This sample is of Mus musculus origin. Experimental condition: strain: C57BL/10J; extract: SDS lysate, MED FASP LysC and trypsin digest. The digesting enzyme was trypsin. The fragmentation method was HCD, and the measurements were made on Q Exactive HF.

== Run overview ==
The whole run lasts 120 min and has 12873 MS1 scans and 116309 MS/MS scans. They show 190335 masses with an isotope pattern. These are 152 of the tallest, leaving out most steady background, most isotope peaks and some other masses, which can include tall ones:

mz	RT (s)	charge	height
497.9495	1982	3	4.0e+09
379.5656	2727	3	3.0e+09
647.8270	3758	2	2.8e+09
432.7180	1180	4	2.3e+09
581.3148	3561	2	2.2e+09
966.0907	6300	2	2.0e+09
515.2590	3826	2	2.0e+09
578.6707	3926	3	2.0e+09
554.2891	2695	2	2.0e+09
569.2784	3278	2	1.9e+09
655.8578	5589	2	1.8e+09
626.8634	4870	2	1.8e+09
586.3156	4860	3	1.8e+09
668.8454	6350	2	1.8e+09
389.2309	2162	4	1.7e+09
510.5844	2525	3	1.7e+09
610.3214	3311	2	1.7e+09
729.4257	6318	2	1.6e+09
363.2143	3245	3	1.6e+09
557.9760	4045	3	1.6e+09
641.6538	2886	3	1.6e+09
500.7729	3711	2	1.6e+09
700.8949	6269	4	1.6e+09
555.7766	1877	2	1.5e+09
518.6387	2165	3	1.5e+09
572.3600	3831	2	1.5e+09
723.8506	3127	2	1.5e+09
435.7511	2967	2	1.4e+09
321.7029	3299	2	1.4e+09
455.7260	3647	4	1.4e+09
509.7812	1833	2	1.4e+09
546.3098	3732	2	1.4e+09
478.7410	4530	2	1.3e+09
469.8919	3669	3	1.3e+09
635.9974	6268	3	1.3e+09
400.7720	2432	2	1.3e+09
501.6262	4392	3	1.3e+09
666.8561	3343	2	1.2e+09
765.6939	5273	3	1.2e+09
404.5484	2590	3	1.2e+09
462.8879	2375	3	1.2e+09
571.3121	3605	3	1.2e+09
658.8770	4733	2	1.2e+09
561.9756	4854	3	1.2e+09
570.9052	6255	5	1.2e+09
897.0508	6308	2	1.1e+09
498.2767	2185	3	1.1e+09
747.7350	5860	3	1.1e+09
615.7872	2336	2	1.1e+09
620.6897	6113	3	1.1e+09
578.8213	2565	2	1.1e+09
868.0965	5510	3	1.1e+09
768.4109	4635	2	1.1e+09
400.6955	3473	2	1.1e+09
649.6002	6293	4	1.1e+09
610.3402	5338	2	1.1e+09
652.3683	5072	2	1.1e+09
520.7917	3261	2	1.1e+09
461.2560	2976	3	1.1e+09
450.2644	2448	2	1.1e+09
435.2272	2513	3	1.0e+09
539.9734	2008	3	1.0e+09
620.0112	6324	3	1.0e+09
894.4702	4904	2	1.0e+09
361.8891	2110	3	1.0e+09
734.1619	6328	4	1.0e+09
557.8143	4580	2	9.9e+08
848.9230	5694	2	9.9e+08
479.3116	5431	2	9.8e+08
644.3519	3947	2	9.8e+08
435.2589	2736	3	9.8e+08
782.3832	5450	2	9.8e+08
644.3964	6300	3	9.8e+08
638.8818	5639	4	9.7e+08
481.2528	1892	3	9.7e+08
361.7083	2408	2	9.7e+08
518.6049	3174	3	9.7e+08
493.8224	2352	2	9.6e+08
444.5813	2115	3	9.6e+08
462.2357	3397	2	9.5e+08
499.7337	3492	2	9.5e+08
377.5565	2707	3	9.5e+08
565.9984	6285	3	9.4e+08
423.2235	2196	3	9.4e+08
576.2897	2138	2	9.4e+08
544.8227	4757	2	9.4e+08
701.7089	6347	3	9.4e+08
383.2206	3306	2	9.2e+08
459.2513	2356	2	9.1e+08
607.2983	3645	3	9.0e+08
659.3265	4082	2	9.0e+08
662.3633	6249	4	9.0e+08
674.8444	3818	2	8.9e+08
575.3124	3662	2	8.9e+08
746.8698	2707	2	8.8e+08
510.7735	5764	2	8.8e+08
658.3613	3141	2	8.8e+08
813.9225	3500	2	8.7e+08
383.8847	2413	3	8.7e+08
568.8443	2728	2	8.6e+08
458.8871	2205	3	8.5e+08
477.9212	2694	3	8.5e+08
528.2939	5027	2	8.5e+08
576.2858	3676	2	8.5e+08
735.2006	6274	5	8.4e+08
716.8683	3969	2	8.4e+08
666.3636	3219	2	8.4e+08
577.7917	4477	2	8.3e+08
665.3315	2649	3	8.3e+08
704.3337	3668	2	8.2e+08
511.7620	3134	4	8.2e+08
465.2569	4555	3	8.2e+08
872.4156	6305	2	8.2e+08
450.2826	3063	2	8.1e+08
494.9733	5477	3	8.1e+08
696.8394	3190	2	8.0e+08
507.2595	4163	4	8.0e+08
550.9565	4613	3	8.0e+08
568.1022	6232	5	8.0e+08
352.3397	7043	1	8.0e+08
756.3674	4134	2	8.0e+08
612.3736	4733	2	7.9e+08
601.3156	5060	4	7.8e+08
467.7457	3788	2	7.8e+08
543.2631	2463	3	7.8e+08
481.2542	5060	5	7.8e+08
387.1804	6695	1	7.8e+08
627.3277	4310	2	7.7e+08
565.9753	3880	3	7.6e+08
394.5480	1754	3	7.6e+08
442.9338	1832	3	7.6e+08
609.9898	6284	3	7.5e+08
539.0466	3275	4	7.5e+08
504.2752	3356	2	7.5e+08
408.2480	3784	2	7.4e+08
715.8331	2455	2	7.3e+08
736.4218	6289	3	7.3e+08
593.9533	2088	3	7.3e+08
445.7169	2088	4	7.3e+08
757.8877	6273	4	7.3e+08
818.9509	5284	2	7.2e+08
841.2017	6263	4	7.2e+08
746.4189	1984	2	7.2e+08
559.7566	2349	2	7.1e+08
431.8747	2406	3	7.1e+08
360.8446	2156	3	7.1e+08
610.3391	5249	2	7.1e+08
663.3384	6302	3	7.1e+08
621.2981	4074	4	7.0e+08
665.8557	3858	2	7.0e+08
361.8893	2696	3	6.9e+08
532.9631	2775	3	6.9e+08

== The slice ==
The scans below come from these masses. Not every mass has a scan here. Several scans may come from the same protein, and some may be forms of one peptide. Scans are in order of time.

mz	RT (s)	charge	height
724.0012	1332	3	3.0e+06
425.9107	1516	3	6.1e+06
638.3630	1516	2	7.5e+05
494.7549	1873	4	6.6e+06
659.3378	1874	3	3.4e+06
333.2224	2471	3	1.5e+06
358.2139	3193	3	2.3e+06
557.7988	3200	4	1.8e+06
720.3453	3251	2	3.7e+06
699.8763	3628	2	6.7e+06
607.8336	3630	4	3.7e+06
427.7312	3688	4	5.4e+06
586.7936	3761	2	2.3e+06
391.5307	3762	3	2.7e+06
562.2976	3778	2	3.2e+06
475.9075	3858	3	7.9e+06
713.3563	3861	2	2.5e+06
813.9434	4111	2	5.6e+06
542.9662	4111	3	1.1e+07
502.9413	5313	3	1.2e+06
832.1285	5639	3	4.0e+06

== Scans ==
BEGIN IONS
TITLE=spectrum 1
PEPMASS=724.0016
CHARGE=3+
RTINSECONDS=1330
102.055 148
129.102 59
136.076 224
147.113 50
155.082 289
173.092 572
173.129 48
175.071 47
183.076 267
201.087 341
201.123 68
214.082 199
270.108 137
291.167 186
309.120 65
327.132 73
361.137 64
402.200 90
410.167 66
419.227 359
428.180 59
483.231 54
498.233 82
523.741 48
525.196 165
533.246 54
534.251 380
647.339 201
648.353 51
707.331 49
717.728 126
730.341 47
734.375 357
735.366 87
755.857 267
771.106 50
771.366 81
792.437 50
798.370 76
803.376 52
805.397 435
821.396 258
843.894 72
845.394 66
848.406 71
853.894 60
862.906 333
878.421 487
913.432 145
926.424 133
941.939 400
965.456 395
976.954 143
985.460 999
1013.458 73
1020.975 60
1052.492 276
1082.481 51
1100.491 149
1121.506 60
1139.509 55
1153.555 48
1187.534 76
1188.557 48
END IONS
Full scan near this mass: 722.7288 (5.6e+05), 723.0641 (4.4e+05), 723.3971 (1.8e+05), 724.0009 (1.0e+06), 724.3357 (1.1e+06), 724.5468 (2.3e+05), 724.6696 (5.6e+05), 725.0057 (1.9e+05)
Annotated peaks: 147.113 is y1 +K; 291.167 is y3 +GS; 419.227 is y4 +Q; 534.251 is y5 +D; 647.339 is y6 +I; 734.375 is y7 +S; 821.396 is y8 +S; 878.421 is y9 +G; 965.456 is y10 +S; 483.231 is y10^2; 1052.492 is y11 +S; 1139.509 is y12 +S; 755.857 is y15^2 +RQS; 805.397 is y16^2 +V; 862.906 is y17^2 +D; 913.432 is y18^2 +T; 941.939 is y19^2 +G; 985.460 is y20^2 +S; 1020.975 is y21^2 +A; 201.087 is b2 +EA; 129.102 is y1-H2O; 402.200 is y4-NH3; 803.376 is y8-H2O; 1121.506 is y12-H2O; 853.894 is y17-H2O^2; 976.954 is y20-NH3^2; 183.076 is b2-H2O; 270.108 is b3-H2O; 327.132 is b4-H2O; 428.180 is b5-H2O; 798.370 is b8-H2O; 926.424 is b9-H2O; 1013.458 is b10-H2O; 1100.491 is b11-H2O; 1187.534 is b12-H2O; 102.055 is a1; 173.092 is a2; 173.129 is internal SI-CO; 175.071 is internal SS; 201.123 is internal SI; 361.137 is internal SGTD
Proposed peptides: {"EASGTDVRQSSSSGSSIDQGSK": "99%"}
Protein: Spartin (Spart, Q8R1X6)

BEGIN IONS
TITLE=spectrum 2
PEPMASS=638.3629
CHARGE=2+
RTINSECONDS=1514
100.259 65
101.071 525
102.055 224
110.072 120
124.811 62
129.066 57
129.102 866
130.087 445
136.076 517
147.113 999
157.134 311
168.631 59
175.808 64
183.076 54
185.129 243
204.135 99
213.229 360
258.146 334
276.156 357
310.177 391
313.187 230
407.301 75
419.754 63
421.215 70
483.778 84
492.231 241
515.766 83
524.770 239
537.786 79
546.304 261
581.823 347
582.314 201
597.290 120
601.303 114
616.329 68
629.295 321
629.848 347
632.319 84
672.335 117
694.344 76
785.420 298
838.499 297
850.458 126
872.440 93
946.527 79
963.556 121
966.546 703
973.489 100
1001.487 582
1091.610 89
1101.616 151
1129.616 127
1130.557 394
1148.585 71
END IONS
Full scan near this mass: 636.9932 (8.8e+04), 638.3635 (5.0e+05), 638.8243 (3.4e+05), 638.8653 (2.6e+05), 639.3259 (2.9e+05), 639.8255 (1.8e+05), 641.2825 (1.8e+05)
Annotated peaks: 147.113 is y1 +K; 310.177 is y2 +Y; 694.344 is y5 +QQQ; 850.458 is y6 +R; 963.556 is y7 +I; 1091.610 is y8 +Q; 546.304 is y8^2; 581.823 is y9^2 +A; 185.129 is b2 +LA; 313.187 is b3 +Q; 838.499 is b7; 419.754 is b7^2; 966.546 is b8 +Q; 483.778 is b8^2; 1129.616 is b9 +Y; 129.102 is y1-H2O; 130.087 is y1-NH3; 421.215 is y3-NH3; 946.527 is y7-NH3; 537.786 is y8-NH3^2; 157.134 is a2; 1101.616 is a9; 629.848 is prec-NH3^2; 101.071 is imm(Q); 136.076 is imm(Y)
Proposed peptides: {"LAQIRQQQYK": "99%"}
Protein: Talin-1 (Tln1, P26039)

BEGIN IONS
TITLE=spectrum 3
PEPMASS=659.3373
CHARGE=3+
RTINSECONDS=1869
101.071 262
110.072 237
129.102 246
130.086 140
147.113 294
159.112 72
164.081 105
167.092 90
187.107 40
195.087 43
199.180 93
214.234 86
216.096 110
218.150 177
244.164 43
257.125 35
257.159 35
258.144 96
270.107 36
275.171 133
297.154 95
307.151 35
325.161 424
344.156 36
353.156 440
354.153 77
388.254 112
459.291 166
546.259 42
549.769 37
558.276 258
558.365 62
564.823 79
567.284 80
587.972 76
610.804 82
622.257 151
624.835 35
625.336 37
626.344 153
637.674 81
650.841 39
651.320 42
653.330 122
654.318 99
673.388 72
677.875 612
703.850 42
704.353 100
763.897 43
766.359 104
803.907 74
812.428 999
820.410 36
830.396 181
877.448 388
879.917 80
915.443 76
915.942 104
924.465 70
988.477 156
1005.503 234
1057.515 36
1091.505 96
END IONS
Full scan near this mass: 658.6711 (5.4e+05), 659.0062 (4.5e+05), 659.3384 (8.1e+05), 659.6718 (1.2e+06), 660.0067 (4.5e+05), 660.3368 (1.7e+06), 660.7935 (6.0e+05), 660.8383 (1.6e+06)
Annotated peaks: 147.113 is y1 +K; 218.150 is y2 +A; 159.112 is y3^2 +V; 564.823 is y10^2; 677.875 is y12^2 +PE; 763.897 is y14^2 +GD; 812.428 is y15^2 +P; 216.096 is b3 +ASG; 353.156 is b4 +H; 622.257 is b7 +PGD; 766.359 is b15^2; 830.396 is b16^2 +Q; 879.917 is b17^2 +V; 915.443 is b18^2 +A; 129.102 is y1-H2O; 130.086 is y1-NH3; 803.907 is y15-NH3^2; 325.161 is a4; 653.330 is prec-H2O^3; 167.092 is internal GH-CO; 195.087 is internal GH; 257.125 is internal QQ; 270.107 is internal PGD; 344.156 is internal SQQ; 101.071 is imm(Q); 110.072 is imm(H); 915.942 is b18^2 isotope
Proposed peptides: {"ASGHPGDPESQQRLAQVAK": "99%"}
Protein: Talin-1 (Tln1, P26039)
Probable second peptide in the scan: VSQQGM[Oxidation]DVALQK (2+), giving 187.107 is b2; 275.171 is y2; 388.254 is y3; 459.291 is y4; 673.388 is y6; 877.448 is y8; 1005.503 is y9

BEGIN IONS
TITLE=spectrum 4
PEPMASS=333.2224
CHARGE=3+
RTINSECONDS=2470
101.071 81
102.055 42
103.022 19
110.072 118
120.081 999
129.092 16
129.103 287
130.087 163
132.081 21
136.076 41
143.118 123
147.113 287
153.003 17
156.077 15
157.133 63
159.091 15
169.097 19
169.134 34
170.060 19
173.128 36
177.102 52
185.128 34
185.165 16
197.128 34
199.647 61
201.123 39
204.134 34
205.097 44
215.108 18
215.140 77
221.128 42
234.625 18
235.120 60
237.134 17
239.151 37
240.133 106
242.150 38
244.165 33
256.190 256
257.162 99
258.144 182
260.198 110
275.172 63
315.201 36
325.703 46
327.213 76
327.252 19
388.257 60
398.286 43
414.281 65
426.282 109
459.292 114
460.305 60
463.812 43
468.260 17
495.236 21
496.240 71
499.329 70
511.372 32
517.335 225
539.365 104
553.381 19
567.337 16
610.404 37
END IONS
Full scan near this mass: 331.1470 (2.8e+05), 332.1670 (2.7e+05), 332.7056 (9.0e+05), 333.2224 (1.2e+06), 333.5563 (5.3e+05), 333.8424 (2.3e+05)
Annotated peaks: 147.113 is y1 +K; 275.172 is y2 +Q; 388.257 is y3 +I; 459.292 is y4 +A; 414.281 is y7^2 +RVL; 463.812 is y8^2 +V; 327.213 is b3 +AVR; 426.282 is b4 +V; 539.365 is b5 +L; 610.404 is b6 +A; 129.103 is y1-H2O; 130.087 is y1-NH3; 257.162 is y2-H2O; 258.144 is y2-NH3; 143.118 is a2; 398.286 is a4; 511.372 is a5; 499.329 is prec^2; 101.071 is imm(Q)
Proposed peptides: {"AVRVLAIQK": "99%"}
Protein: Trafficking protein particle complex subunit 9 (Trappc9, Q3U0M1)

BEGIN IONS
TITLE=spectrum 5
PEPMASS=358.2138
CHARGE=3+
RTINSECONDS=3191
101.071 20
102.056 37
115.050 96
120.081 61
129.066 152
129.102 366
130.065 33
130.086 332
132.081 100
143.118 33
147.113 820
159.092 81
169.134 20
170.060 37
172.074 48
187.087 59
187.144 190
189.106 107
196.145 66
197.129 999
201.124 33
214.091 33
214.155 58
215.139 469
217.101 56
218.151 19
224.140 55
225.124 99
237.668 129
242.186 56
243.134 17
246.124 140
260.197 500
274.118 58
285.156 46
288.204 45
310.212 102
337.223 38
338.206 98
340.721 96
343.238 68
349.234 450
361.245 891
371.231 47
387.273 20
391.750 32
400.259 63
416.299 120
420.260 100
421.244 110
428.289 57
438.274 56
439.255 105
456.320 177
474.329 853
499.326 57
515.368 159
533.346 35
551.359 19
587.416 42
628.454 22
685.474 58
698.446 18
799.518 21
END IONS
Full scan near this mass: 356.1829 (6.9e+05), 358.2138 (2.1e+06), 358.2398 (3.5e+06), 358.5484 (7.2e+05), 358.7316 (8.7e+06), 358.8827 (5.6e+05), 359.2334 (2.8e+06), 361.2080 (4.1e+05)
Annotated peaks: 147.113 is y1 +K; 416.299 is y3 +LR; 515.368 is y4 +V; 628.454 is y5 +L; 685.474 is y6 +G; 343.238 is y6^2; 799.518 is y7 +N; 400.259 is y7^2; 274.118 is b2 +SW; 129.102 is y1-H2O; 130.086 is y1-NH3; 391.750 is y7-NH3^2; 246.124 is a2; 285.156 is internal NGL; 159.092 is imm(W)
Proposed peptides: {"SWNGLVLRK": "90%", "SWNGLVRLK": "10%"}
These differ by one swap of neighbours.
Protein: Trafficking protein particle complex subunit 10 (Trappc10, Q3TLI0)

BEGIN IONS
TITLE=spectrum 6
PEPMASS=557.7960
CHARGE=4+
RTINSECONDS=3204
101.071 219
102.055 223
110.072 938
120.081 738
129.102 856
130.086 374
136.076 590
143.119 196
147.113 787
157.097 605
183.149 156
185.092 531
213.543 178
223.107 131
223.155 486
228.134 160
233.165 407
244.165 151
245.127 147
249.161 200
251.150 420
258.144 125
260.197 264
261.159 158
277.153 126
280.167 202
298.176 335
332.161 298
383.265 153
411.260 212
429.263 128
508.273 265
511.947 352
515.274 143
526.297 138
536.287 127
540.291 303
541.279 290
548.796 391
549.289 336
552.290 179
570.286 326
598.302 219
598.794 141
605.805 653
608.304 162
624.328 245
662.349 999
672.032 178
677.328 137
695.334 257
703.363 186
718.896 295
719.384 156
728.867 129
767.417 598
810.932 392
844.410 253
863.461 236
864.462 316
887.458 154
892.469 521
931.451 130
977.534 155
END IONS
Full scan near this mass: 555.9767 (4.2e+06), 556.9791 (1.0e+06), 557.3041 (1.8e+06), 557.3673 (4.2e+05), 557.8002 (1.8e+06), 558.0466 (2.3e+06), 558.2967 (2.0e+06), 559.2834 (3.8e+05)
Annotated peaks: 147.113 is y1 +K; 261.159 is y2 +N; 570.286 is y9^2; 605.805 is y10^2 +A; 662.349 is y11^2 +I; 718.896 is y12^2 +I; 767.417 is y13^2 +P; 511.947 is y13^3; 810.932 is y14^2 +S; 892.469 is y15^2 +Y; 185.092 is b2 +SP; 332.161 is b3 +F; 608.304 is b5 +IY; 695.334 is b6 +S; 129.102 is y1-H2O; 130.086 is y1-NH3; 677.328 is b6-H2O; 887.458 is b8-H2O; 157.097 is a2; 245.127 is internal PF; 249.161 is internal IY-CO; 277.153 is internal IY; 280.167 is internal SPI-H2O; 298.176 is internal SPI; 411.260 is internal SPII; 102.055 is imm(E); 110.072 is imm(H); 120.081 is imm(F); 136.076 is imm(Y)
Proposed peptides: {"SPFIYSPIIAHNRGEERNK": "99%"}
Protein: Trafficking protein particle complex subunit 9 (Trappc9, Q3U0M1)

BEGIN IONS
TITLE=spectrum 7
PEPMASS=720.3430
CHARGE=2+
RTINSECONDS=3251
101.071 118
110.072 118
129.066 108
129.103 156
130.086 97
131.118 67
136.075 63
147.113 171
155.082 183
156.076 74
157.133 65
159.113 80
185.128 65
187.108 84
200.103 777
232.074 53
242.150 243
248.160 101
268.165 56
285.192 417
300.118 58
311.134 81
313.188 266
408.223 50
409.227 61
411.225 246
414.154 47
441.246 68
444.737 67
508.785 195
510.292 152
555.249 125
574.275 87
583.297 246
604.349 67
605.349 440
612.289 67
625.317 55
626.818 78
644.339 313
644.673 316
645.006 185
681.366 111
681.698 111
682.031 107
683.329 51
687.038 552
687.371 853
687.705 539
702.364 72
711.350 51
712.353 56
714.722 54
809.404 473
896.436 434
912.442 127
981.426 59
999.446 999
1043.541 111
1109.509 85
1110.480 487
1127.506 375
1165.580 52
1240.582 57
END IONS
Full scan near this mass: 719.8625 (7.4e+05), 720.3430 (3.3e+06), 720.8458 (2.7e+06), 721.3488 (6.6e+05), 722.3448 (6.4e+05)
Annotated peaks: 147.113 is y1 +K; 248.160 is y2 +T; 411.225 is y3 +Y; 510.292 is y4 +V; 625.317 is y5 +D; 712.353 is y6 +S; 809.404 is y7 +P; 896.436 is y8 +S; 999.446 is y9 +C; 1127.506 is y10 +Q; 1240.582 is y11 +L; 129.066 is b2 +AG; 200.103 is b3 +A; 313.188 is b4 +L; 441.246 is b5 +Q; 129.103 is y1-H2O; 130.086 is y1-NH3; 1110.480 is y10-NH3; 555.249 is y10-H2O^2; 612.289 is y11-NH3^2; 101.071 is a2; 285.192 is a4; 157.133 is internal AL-CO; 185.128 is internal AL; 232.074 is internal QC; 242.150 is internal LQ; 300.118 is internal PSD; 136.075 is imm(Y)
Proposed peptides: {"AGALQCSPSDVYTK": "90%"}
Protein: Talin-1 (Tln1, P26039)

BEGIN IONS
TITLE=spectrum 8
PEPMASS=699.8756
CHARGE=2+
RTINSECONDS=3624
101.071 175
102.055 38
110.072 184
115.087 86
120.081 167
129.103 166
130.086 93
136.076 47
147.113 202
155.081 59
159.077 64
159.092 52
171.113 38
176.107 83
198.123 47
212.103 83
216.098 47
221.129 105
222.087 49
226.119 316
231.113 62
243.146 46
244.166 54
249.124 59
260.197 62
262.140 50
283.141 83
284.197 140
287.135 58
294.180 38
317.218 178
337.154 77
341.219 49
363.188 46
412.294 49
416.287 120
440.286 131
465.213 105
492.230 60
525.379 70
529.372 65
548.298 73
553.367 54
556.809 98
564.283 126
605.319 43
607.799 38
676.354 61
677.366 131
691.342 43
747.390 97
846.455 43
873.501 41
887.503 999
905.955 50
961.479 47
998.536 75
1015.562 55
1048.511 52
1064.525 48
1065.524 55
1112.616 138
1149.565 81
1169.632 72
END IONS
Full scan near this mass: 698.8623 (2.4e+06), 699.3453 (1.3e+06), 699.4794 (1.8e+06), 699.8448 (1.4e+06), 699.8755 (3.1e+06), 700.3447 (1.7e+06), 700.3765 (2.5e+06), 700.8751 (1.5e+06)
Annotated peaks: 147.113 is y1 +K; 337.154 is y3 +SC; 465.213 is y4 +Q; 564.283 is y5 +V; 677.366 is y6 +L; 887.503 is y8 +PL; 1015.562 is y9 +Q; 1112.616 is y10 +P; 556.809 is y10^2; 1169.632 is y11 +G; 159.077 is b2 +AS; 287.135 is b4 +AG; 129.103 is y1-H2O; 130.086 is y1-NH3; 998.536 is y9-NH3; 548.298 is y10-NH3^2; 212.103 is b3-H2O; 216.098 is internal SAG; 226.119 is internal AGP; 283.141 is internal GPQ; 341.219 is internal LVQ; 101.071 is imm(Q)
Proposed peptides: {"ASAGPQPLLVQSCK": "99%"}
Protein: Talin-1 (Tln1, P26039)
Probable second peptide in the scan: FTTSDVAAIETDK (2+), giving 249.124 is b2; 262.140 is y2; 363.188 is y3; 492.230 is y4; 605.319 is y5; 676.354 is y6; 747.390 is y7; 846.455 is y8; 961.479 is y9; 1048.511 is y10; 1149.565 is y11

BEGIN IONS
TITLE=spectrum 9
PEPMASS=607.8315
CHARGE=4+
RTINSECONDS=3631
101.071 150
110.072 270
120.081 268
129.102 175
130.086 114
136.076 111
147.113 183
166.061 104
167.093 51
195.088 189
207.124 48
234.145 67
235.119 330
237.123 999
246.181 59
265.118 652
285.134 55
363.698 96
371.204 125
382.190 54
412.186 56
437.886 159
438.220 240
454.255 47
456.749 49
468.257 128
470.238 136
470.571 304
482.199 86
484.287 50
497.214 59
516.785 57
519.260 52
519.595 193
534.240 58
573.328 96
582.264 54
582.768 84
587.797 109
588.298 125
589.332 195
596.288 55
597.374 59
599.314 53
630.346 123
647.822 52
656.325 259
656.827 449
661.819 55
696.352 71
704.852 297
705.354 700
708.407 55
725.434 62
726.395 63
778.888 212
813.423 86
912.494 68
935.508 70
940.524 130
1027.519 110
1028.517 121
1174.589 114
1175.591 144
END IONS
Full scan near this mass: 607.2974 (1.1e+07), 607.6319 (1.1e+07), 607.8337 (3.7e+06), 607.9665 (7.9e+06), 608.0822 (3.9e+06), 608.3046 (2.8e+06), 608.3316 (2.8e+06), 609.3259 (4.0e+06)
Annotated peaks: 147.113 is y1 +K; 234.145 is y2 +S; 371.204 is y3 +H; 484.287 is y4 +I; 597.374 is y5 +L; 725.434 is y6 +Q; 940.524 is y8 +SQ; 195.088 is b2 +GH; 482.199 is b5 +ATD; 935.508 is b9; 468.257 is b9^2; 516.785 is b10^2 +P; 573.328 is b11^2 +L; 630.346 is b12^2 +N; 454.255 is b13^3 +T; 129.102 is y1-H2O; 130.086 is y1-NH3; 708.407 is y6-NH3; 167.093 is a2; 101.071 is imm(Q); 110.072 is imm(H)
Proposed peptides: {"GHATDLRLAPLNTQSQQLIHSK": "99%"}
Protein: Trafficking protein particle complex subunit 10 (Trappc10, Q3TLI0)
Probable second peptide in the scan: TYFPHFDVSHGSAQVK (3+), giving 246.181 is y2; 265.118 is b2; 412.186 is b3; 589.332 is y6; 726.395 is y7; 813.423 is y8; 912.494 is y9; 1027.519 is y10; 1174.589 is y11

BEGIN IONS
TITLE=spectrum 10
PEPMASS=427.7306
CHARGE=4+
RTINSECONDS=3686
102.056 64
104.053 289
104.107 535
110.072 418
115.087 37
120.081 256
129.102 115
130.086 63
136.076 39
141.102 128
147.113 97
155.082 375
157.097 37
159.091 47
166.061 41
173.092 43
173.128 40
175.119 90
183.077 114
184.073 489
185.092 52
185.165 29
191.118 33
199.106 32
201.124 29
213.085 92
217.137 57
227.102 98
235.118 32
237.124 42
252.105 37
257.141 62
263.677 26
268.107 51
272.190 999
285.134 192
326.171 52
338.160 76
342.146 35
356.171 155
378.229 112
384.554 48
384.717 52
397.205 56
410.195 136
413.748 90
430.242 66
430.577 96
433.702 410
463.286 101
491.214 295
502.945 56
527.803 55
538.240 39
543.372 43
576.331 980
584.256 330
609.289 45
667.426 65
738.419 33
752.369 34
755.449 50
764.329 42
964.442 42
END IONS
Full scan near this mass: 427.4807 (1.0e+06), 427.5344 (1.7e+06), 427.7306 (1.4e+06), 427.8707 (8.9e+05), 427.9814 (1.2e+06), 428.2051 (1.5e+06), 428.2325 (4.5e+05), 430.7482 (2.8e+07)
Annotated peaks: 175.119 is y1 +R; 543.372 is y4 +VRL; 272.190 is y4^2; 755.449 is y6 +PD; 378.229 is y6^2; 413.748 is y7^2 +A; 463.286 is y8^2 +V; 527.803 is y9^2 +E; 576.331 is y10^2 +P; 384.554 is y10^3; 430.242 is y11^3 +H; 502.945 is y13^3 +AF; 263.677 is y4-NH3^2; 738.419 is y6-NH3; 183.077 is b2-H2O; 538.240 is b5-H2O; 764.329 is b7-H2O; 102.056 is a1; 173.092 is a2; 185.092 is internal PD-CO; 199.106 is internal PE-CO; 213.085 is internal PD; 227.102 is internal PE; 235.118 is internal HP; 257.141 is internal FH-CO; 285.134 is internal FH; 326.171 is internal PEV; 356.171 is internal AFH; 397.205 is internal PEVA; 609.289 is internal PEVAPD; 110.072 is imm(H); 120.081 is imm(F); 430.577 is y11^3 isotope
Proposed peptides: {"EAAFHPEVAPDVRLR with an M+1 precursor": "99%"}
Protein: Talin-1 (Tln1, P26039)

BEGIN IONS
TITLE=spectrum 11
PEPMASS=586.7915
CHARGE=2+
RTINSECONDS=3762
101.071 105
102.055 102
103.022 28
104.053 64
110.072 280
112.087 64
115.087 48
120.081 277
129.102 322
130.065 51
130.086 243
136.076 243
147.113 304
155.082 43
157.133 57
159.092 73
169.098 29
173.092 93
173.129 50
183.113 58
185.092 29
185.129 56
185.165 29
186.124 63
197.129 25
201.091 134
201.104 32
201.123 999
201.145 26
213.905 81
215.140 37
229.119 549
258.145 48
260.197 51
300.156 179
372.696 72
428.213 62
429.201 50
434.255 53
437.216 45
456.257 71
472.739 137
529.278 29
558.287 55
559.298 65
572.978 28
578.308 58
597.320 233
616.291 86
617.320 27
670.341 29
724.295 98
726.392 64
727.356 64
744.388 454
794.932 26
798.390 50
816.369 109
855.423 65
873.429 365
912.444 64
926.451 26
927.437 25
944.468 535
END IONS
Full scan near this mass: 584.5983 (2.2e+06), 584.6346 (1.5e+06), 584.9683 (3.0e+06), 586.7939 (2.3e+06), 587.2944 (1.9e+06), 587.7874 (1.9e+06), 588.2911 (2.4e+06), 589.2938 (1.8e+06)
Annotated peaks: 147.113 is y1 +K; 434.255 is y3 +MR; 597.320 is y4 +Y; 744.388 is y5 +F; 372.696 is y5^2; 873.429 is y6 +E; 437.216 is y6^2; 944.468 is y7 +A; 472.739 is y7^2; 529.278 is y8^2 +L; 229.119 is b2 +DL; 300.156 is b3 +A; 429.201 is b4 +E; 129.102 is y1-H2O; 130.086 is y1-NH3; 727.356 is y5-NH3; 855.423 is y6-H2O; 428.213 is y6-H2O^2; 926.451 is y7-H2O; 927.437 is y7-NH3; 201.123 is a2; 157.133 is internal LA-CO; 185.129 is internal LA; 102.055 is imm(E); 104.053 is imm(M); 112.087 is imm(R-NH3); 120.081 is imm(F); 136.076 is imm(Y)
Proposed peptides: {"DLAEFYMRK": "99%"}
Protein: Trafficking protein particle complex subunit 10 (Trappc10, Q3TLI0)

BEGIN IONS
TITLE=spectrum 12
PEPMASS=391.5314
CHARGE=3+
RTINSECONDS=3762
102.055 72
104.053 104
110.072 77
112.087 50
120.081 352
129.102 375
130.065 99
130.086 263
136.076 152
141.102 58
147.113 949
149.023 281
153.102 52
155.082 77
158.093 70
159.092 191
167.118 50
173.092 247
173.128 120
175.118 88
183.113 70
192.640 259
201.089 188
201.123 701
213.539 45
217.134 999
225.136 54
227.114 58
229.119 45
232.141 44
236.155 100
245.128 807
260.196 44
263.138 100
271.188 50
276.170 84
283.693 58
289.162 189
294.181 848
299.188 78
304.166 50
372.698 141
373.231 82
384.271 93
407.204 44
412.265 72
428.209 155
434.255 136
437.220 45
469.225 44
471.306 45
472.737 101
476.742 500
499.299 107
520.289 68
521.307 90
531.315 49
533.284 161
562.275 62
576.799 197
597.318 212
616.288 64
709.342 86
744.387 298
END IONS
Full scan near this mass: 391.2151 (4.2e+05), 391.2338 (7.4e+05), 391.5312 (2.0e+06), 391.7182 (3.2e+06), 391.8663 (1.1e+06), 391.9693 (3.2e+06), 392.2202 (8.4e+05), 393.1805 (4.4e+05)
The same neutral mass as scan 11, in a different charge state and at about the same time. The peaks in common include scan 11's b2, y1, y3, y4, y5, y5^2, y6^2 and y7^2.
Annotated peaks: 147.113 is y1 +K; 434.255 is y3 +MR; 597.318 is y4 +Y; 744.387 is y5 +F; 372.698 is y5^2; 437.220 is y6^2 +E; 472.737 is y7^2 +A; 229.119 is b2 +DL; 129.102 is y1-H2O; 130.086 is y1-NH3; 428.209 is y6-H2O^2; 201.123 is a2; 102.055 is imm(E); 104.053 is imm(M); 112.087 is imm(R-NH3); 120.081 is imm(F); 136.076 is imm(Y)
Proposed peptides: {"DLAEFYMRK": "99%"}
Protein: Trafficking protein particle complex subunit 10 (Trappc10, Q3TLI0)

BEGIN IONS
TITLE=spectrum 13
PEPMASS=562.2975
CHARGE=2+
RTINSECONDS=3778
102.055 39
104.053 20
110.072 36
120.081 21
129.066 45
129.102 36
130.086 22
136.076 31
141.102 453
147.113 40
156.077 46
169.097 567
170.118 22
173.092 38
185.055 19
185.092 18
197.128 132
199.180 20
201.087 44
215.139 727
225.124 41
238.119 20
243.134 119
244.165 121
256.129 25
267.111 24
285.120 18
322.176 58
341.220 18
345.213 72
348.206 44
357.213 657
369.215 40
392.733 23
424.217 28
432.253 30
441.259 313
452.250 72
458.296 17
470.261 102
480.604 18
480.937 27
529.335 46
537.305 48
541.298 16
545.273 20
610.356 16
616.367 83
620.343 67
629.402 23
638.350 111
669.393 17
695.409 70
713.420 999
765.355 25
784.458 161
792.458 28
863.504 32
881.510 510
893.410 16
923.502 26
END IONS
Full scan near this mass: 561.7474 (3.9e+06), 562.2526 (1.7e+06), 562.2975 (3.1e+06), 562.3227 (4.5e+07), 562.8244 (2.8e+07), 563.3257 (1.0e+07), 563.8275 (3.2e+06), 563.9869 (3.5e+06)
Annotated peaks: 147.113 is y1 +K; 629.402 is y6; 792.458 is y7 +Y; 923.502 is y8 +M; 201.087 is b2 +AE; 129.102 is y1-H2O; 130.086 is y1-NH3; 173.092 is a2; 102.055 is imm(E); 104.053 is imm(M); 136.076 is imm(Y)
Proposed peptides: {"AEMYLQGALK": "90%"}
Protein: Trafficking protein particle complex subunit 10 (Trappc10, Q3TLI0)
Probable second peptide in the scan: EIPAPSALTPK (2+), giving 243.134 is b2; 244.165 is y2; 345.213 is y3; 458.296 is y4; 529.335 is y5; 616.367 is y6; 713.420 is y7; 784.458 is y8; 881.510 is y9

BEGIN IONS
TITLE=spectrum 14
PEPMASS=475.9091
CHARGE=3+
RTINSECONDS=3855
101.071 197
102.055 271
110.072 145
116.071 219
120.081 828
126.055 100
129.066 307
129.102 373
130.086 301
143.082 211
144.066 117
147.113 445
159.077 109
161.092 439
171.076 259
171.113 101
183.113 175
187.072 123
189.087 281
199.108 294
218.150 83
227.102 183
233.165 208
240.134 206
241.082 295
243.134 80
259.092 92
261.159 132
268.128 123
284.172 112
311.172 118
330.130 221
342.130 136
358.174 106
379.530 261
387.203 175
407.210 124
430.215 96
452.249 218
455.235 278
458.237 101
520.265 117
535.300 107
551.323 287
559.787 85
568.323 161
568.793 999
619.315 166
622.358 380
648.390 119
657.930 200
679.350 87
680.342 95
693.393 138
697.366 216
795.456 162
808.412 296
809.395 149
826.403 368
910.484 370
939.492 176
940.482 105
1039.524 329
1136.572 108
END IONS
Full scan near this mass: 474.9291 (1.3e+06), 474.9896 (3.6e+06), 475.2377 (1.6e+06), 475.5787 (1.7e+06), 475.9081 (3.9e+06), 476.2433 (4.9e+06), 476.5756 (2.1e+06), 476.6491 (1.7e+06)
Annotated peaks: 147.113 is y1 +K; 535.300 is y4 +RMT; 648.390 is y5 +I; 795.456 is y6 +F; 910.484 is y7 +D; 1039.524 is y8 +E; 520.265 is y8^2; 1136.572 is y9 +P; 568.793 is y9^2; 379.530 is y9^3; 619.315 is y10^2 +T; 189.087 is b2 +TS; 129.102 is y1-H2O; 130.086 is y1-NH3; 116.071 is y2-NH3^2; 559.787 is y9-H2O^2; 171.076 is b2-H2O; 161.092 is a2; 342.130 is internal PED; 102.055 is imm(E); 120.081 is imm(F)
Proposed peptides: {"TSTPEDFIRMTK": "99%"}
Protein: Talin-1 (Tln1, P26039)

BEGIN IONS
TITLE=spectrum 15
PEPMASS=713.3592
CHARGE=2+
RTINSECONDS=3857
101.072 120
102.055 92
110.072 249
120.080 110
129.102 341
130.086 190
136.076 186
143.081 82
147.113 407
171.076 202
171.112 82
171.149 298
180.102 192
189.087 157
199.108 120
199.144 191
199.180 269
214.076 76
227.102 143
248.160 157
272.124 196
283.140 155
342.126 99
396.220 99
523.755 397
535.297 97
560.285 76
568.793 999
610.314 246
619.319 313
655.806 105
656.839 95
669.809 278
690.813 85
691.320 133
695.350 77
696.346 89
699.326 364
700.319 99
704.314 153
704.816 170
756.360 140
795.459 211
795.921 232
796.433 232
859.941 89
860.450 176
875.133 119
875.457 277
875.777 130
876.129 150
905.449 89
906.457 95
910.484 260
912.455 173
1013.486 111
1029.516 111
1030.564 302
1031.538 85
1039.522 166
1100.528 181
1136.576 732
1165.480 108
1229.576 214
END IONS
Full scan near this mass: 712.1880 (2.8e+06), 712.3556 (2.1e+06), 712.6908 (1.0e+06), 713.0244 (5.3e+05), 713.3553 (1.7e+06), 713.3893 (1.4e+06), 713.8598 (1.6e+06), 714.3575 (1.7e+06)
The same neutral mass as scan 14, at another charge and at about the same time. The peaks in common include scan 14's y1, y4, y6, y7, y8, y9, y9^2 and y10^2.
Annotated peaks: 147.113 is y1 +K; 248.160 is y2 +T; 535.297 is y4 +RM; 795.459 is y6 +FI; 910.484 is y7 +D; 1039.522 is y8 +E; 1136.576 is y9 +P; 568.793 is y9^2; 619.319 is y10^2 +T; 189.087 is b2 +TS; 129.102 is y1-H2O; 130.086 is y1-NH3; 560.285 is y9-NH3^2; 610.314 is y10-H2O^2; 171.076 is b2-H2O; 272.124 is b3-H2O; 1029.516 is b9-H2O; 102.055 is imm(E); 120.080 is imm(F)
Proposed peptides: {"TSTPEDFIRMTK": "99%"}
Protein: Talin-1 (Tln1, P26039)

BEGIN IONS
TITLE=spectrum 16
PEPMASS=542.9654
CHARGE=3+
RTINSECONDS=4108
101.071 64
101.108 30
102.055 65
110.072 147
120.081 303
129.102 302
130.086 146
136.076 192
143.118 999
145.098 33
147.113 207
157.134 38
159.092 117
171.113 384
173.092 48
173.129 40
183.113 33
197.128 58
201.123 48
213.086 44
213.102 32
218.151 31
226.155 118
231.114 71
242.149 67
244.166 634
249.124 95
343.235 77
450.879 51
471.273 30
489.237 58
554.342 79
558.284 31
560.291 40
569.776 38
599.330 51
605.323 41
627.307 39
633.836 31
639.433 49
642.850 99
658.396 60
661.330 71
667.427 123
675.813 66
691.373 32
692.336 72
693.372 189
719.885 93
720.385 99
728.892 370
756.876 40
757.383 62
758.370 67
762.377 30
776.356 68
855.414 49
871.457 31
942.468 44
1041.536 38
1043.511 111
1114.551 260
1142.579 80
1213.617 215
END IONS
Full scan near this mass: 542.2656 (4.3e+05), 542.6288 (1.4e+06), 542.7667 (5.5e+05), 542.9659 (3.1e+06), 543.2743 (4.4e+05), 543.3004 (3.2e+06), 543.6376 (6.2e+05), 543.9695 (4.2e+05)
Annotated peaks: 147.113 is y1 +K; 244.166 is y2 +P; 343.235 is y3 +V; 599.330 is y10^2; 642.850 is y11^2 +S; 693.372 is y12^2 +T; 728.892 is y13^2 +A; 171.113 is b2 +GL; 242.149 is b3 +A; 129.102 is y1-H2O; 130.086 is y1-NH3; 226.155 is y2-H2O; 719.885 is y13-H2O^2; 720.385 is y13-NH3^2; 143.118 is a2; 145.098 is internal AT-CO; 173.092 is internal AT; 173.129 is internal SL-CO; 183.113 is internal SL-H2O; 197.128 is internal VP; 201.123 is internal SL; 101.071 is imm(Q); 101.108 is imm(K)
Proposed peptides: {"GLATSLRNDLQDVPK": "99%"}
Protein: Spartin (Spart, Q8R1X6)

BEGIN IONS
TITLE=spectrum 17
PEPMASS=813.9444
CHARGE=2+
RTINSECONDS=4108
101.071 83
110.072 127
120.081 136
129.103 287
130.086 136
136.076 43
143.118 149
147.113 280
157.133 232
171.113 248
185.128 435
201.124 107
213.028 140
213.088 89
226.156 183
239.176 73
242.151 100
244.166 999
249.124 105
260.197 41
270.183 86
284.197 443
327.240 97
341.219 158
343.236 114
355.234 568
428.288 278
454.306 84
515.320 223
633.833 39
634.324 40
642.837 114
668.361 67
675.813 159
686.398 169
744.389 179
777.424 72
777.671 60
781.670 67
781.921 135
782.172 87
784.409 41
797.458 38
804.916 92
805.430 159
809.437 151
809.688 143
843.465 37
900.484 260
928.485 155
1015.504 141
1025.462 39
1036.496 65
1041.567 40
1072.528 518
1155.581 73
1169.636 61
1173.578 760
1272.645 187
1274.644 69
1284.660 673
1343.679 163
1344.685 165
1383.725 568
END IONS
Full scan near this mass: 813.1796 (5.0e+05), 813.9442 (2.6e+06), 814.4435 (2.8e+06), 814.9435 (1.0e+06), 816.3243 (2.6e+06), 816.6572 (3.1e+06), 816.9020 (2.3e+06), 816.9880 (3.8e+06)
The same neutral mass as scan 16, at another charge and at about the same time. Shared peaks include scan 16's b2, b3, y1, y2 and y3.
Annotated peaks: 147.113 is y1 +K; 244.166 is y2 +P; 343.236 is y3 +V; 171.113 is b2 +GL; 242.151 is b3 +A; 928.485 is b9; 1041.567 is b10 +L; 1169.636 is b11 +Q; 1284.660 is b12 +D; 642.837 is b12^2; 1383.725 is b13 +V; 129.103 is y1-H2O; 130.086 is y1-NH3; 226.156 is y2-H2O; 633.833 is b12-H2O^2; 634.324 is b12-NH3^2; 143.118 is a2; 805.430 is prec-NH3^2; 101.071 is imm(Q)
Proposed peptides: {"GLATSLRNDLQDVPK": "99%"}
Protein: Spartin (Spart, Q8R1X6)

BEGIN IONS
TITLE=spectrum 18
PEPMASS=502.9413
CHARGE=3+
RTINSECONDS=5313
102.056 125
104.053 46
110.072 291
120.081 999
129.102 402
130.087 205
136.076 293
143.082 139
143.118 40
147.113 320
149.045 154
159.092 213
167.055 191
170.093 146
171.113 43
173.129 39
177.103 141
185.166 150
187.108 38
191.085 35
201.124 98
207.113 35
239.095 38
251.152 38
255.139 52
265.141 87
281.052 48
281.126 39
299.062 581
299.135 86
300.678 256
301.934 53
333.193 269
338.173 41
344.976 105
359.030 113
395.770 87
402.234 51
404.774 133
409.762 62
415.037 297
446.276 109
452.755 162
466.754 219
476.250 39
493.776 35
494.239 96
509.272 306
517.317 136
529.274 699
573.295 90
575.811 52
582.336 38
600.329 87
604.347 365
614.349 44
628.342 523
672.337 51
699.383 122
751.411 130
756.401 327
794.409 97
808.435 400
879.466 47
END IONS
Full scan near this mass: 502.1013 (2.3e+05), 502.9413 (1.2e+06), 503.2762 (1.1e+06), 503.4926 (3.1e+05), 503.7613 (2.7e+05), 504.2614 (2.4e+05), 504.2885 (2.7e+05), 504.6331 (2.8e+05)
Annotated peaks: 147.113 is y1 +K; 333.193 is y2 +W; 446.276 is y3 +L; 517.317 is y4 +A; 604.347 is y5 +S; 751.411 is y6 +F; 808.435 is y7 +G; 879.466 is y8 +A; 529.274 is b5; 265.141 is b5^2; 628.342 is b6 +V; 699.383 is b7 +A; 756.401 is b8 +G; 129.102 is y1-H2O; 130.087 is y1-NH3; 672.337 is b13-NH3^2; 143.118 is internal VA-CO; 171.113 is internal VA; 120.081 is imm(F); 159.092 is imm(W)
Proposed peptides: {"SGRIDVAGFSALWK": "99%"}
Protein: Peflin (Pef1, Q8BFY6)

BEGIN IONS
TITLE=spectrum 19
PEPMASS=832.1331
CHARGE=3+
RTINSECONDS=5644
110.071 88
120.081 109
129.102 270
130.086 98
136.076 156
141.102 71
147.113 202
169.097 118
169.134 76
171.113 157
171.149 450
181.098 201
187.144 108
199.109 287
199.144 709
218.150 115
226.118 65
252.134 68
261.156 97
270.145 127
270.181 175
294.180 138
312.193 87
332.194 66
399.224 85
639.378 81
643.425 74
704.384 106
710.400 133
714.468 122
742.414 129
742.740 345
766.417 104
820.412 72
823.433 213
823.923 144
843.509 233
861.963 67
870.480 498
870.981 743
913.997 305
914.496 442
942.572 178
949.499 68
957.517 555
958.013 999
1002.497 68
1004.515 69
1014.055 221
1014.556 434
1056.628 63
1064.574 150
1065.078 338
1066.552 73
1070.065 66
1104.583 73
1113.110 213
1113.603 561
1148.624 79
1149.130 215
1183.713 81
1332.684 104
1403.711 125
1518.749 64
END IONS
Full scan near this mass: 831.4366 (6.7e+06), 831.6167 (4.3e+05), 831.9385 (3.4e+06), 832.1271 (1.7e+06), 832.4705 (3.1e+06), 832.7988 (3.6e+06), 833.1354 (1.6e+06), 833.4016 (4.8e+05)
Annotated peaks: 147.113 is y1 +K; 218.150 is y2 +A; 643.425 is y6; 714.468 is y7 +A; 843.509 is y8 +E; 942.572 is y9 +V; 1183.713 is y11 +QL; 870.480 is y16^2; 913.997 is y17^2 +S; 957.517 is y18^2 +S; 1014.055 is y19^2 +I; 1064.574 is y20^2 +T; 1113.110 is y21^2 +P; 1148.624 is y22^2 +A; 199.144 is b2 +VV; 270.181 is b3 +A; 129.102 is y1-H2O; 130.086 is y1-NH3; 861.963 is y16-NH3^2; 1104.583 is y21-NH3^2; 171.149 is a2; 252.134 is internal APT-H2O; 270.145 is internal APT; 294.180 is internal PTI-H2O; 312.193 is internal PTI; 399.224 is internal PTIS; 870.981 is y16^2 isotope; 914.496 is y17^2 isotope; 958.013 is y18^2 isotope; 1014.556 is y19^2 isotope; 1065.078 is y20^2 isotope
Proposed peptides: {"VVAPTISSPVCQEQLVEAGRLVAK": "99%"}
Protein: Talin-1 (Tln1, P26039)

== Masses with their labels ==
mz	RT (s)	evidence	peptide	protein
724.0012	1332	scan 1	EASGTDVRQSSSSGSSIDQGSK	Spart
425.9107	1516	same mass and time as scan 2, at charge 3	LAQIRQQQYK	Tln1
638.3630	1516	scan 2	LAQIRQQQYK	Tln1
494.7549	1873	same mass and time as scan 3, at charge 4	ASGHPGDPESQQRLAQVAK	Tln1
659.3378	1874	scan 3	ASGHPGDPESQQRLAQVAK	Tln1
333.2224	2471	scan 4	AVRVLAIQK	Trappc9
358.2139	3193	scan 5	SWNGLVLRK	Trappc10
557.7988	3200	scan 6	SPFIYSPIIAHNRGEERNK	Trappc9
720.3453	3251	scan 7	AGALQCSPSDVYTK	Tln1
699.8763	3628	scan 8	ASAGPQPLLVQSCK	Tln1
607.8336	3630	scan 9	GHATDLRLAPLNTQSQQLIHSK	Trappc10
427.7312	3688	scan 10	EAAFHPEVAPDVRLR with an M+1 precursor	Tln1
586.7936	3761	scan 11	DLAEFYMRK	Trappc10
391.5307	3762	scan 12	DLAEFYMRK	Trappc10
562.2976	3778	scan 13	AEMYLQGALK	Trappc10
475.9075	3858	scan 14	TSTPEDFIRMTK	Tln1
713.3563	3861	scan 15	TSTPEDFIRMTK	Tln1
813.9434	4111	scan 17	GLATSLRNDLQDVPK	Spart
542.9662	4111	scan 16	GLATSLRNDLQDVPK	Spart
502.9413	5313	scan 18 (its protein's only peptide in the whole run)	SGRIDVAGFSALWK	Pef1 (rests on one peptide)
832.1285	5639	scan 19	VVAPTISSPVCQEQLVEAGRLVAK	Tln1

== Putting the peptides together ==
- Scans 1, 16 and 17: 2 peptides of Spartin (Spart, Q8R1X6). These scans cover residues 98-112 and 361-382 of its 671 residues.
- Scans 2, 3, 7, 8, 10, 14, 15 and 19: 7 peptides of Talin-1 (Tln1, P26039). These scans cover residues 722-745, 944-957, 1172-1190, 1934-1947, 2169-2180, 2221-2235 and 2522-2531 of its 2541 residues.
- Scans 4 and 6: 2 peptides of Trafficking protein particle complex subunit 9 (Trappc9, Q3U0M1). These scans cover residues 351-359 and 569-587 of its 1148 residues.
- Scans 5, 9, 11, 12 and 13: 4 peptides of Trafficking protein particle complex subunit 10 (Trappc10, Q3TLI0). These scans cover residues 278-286, 484-492, 498-507 and 982-1003 of its 1258 residues.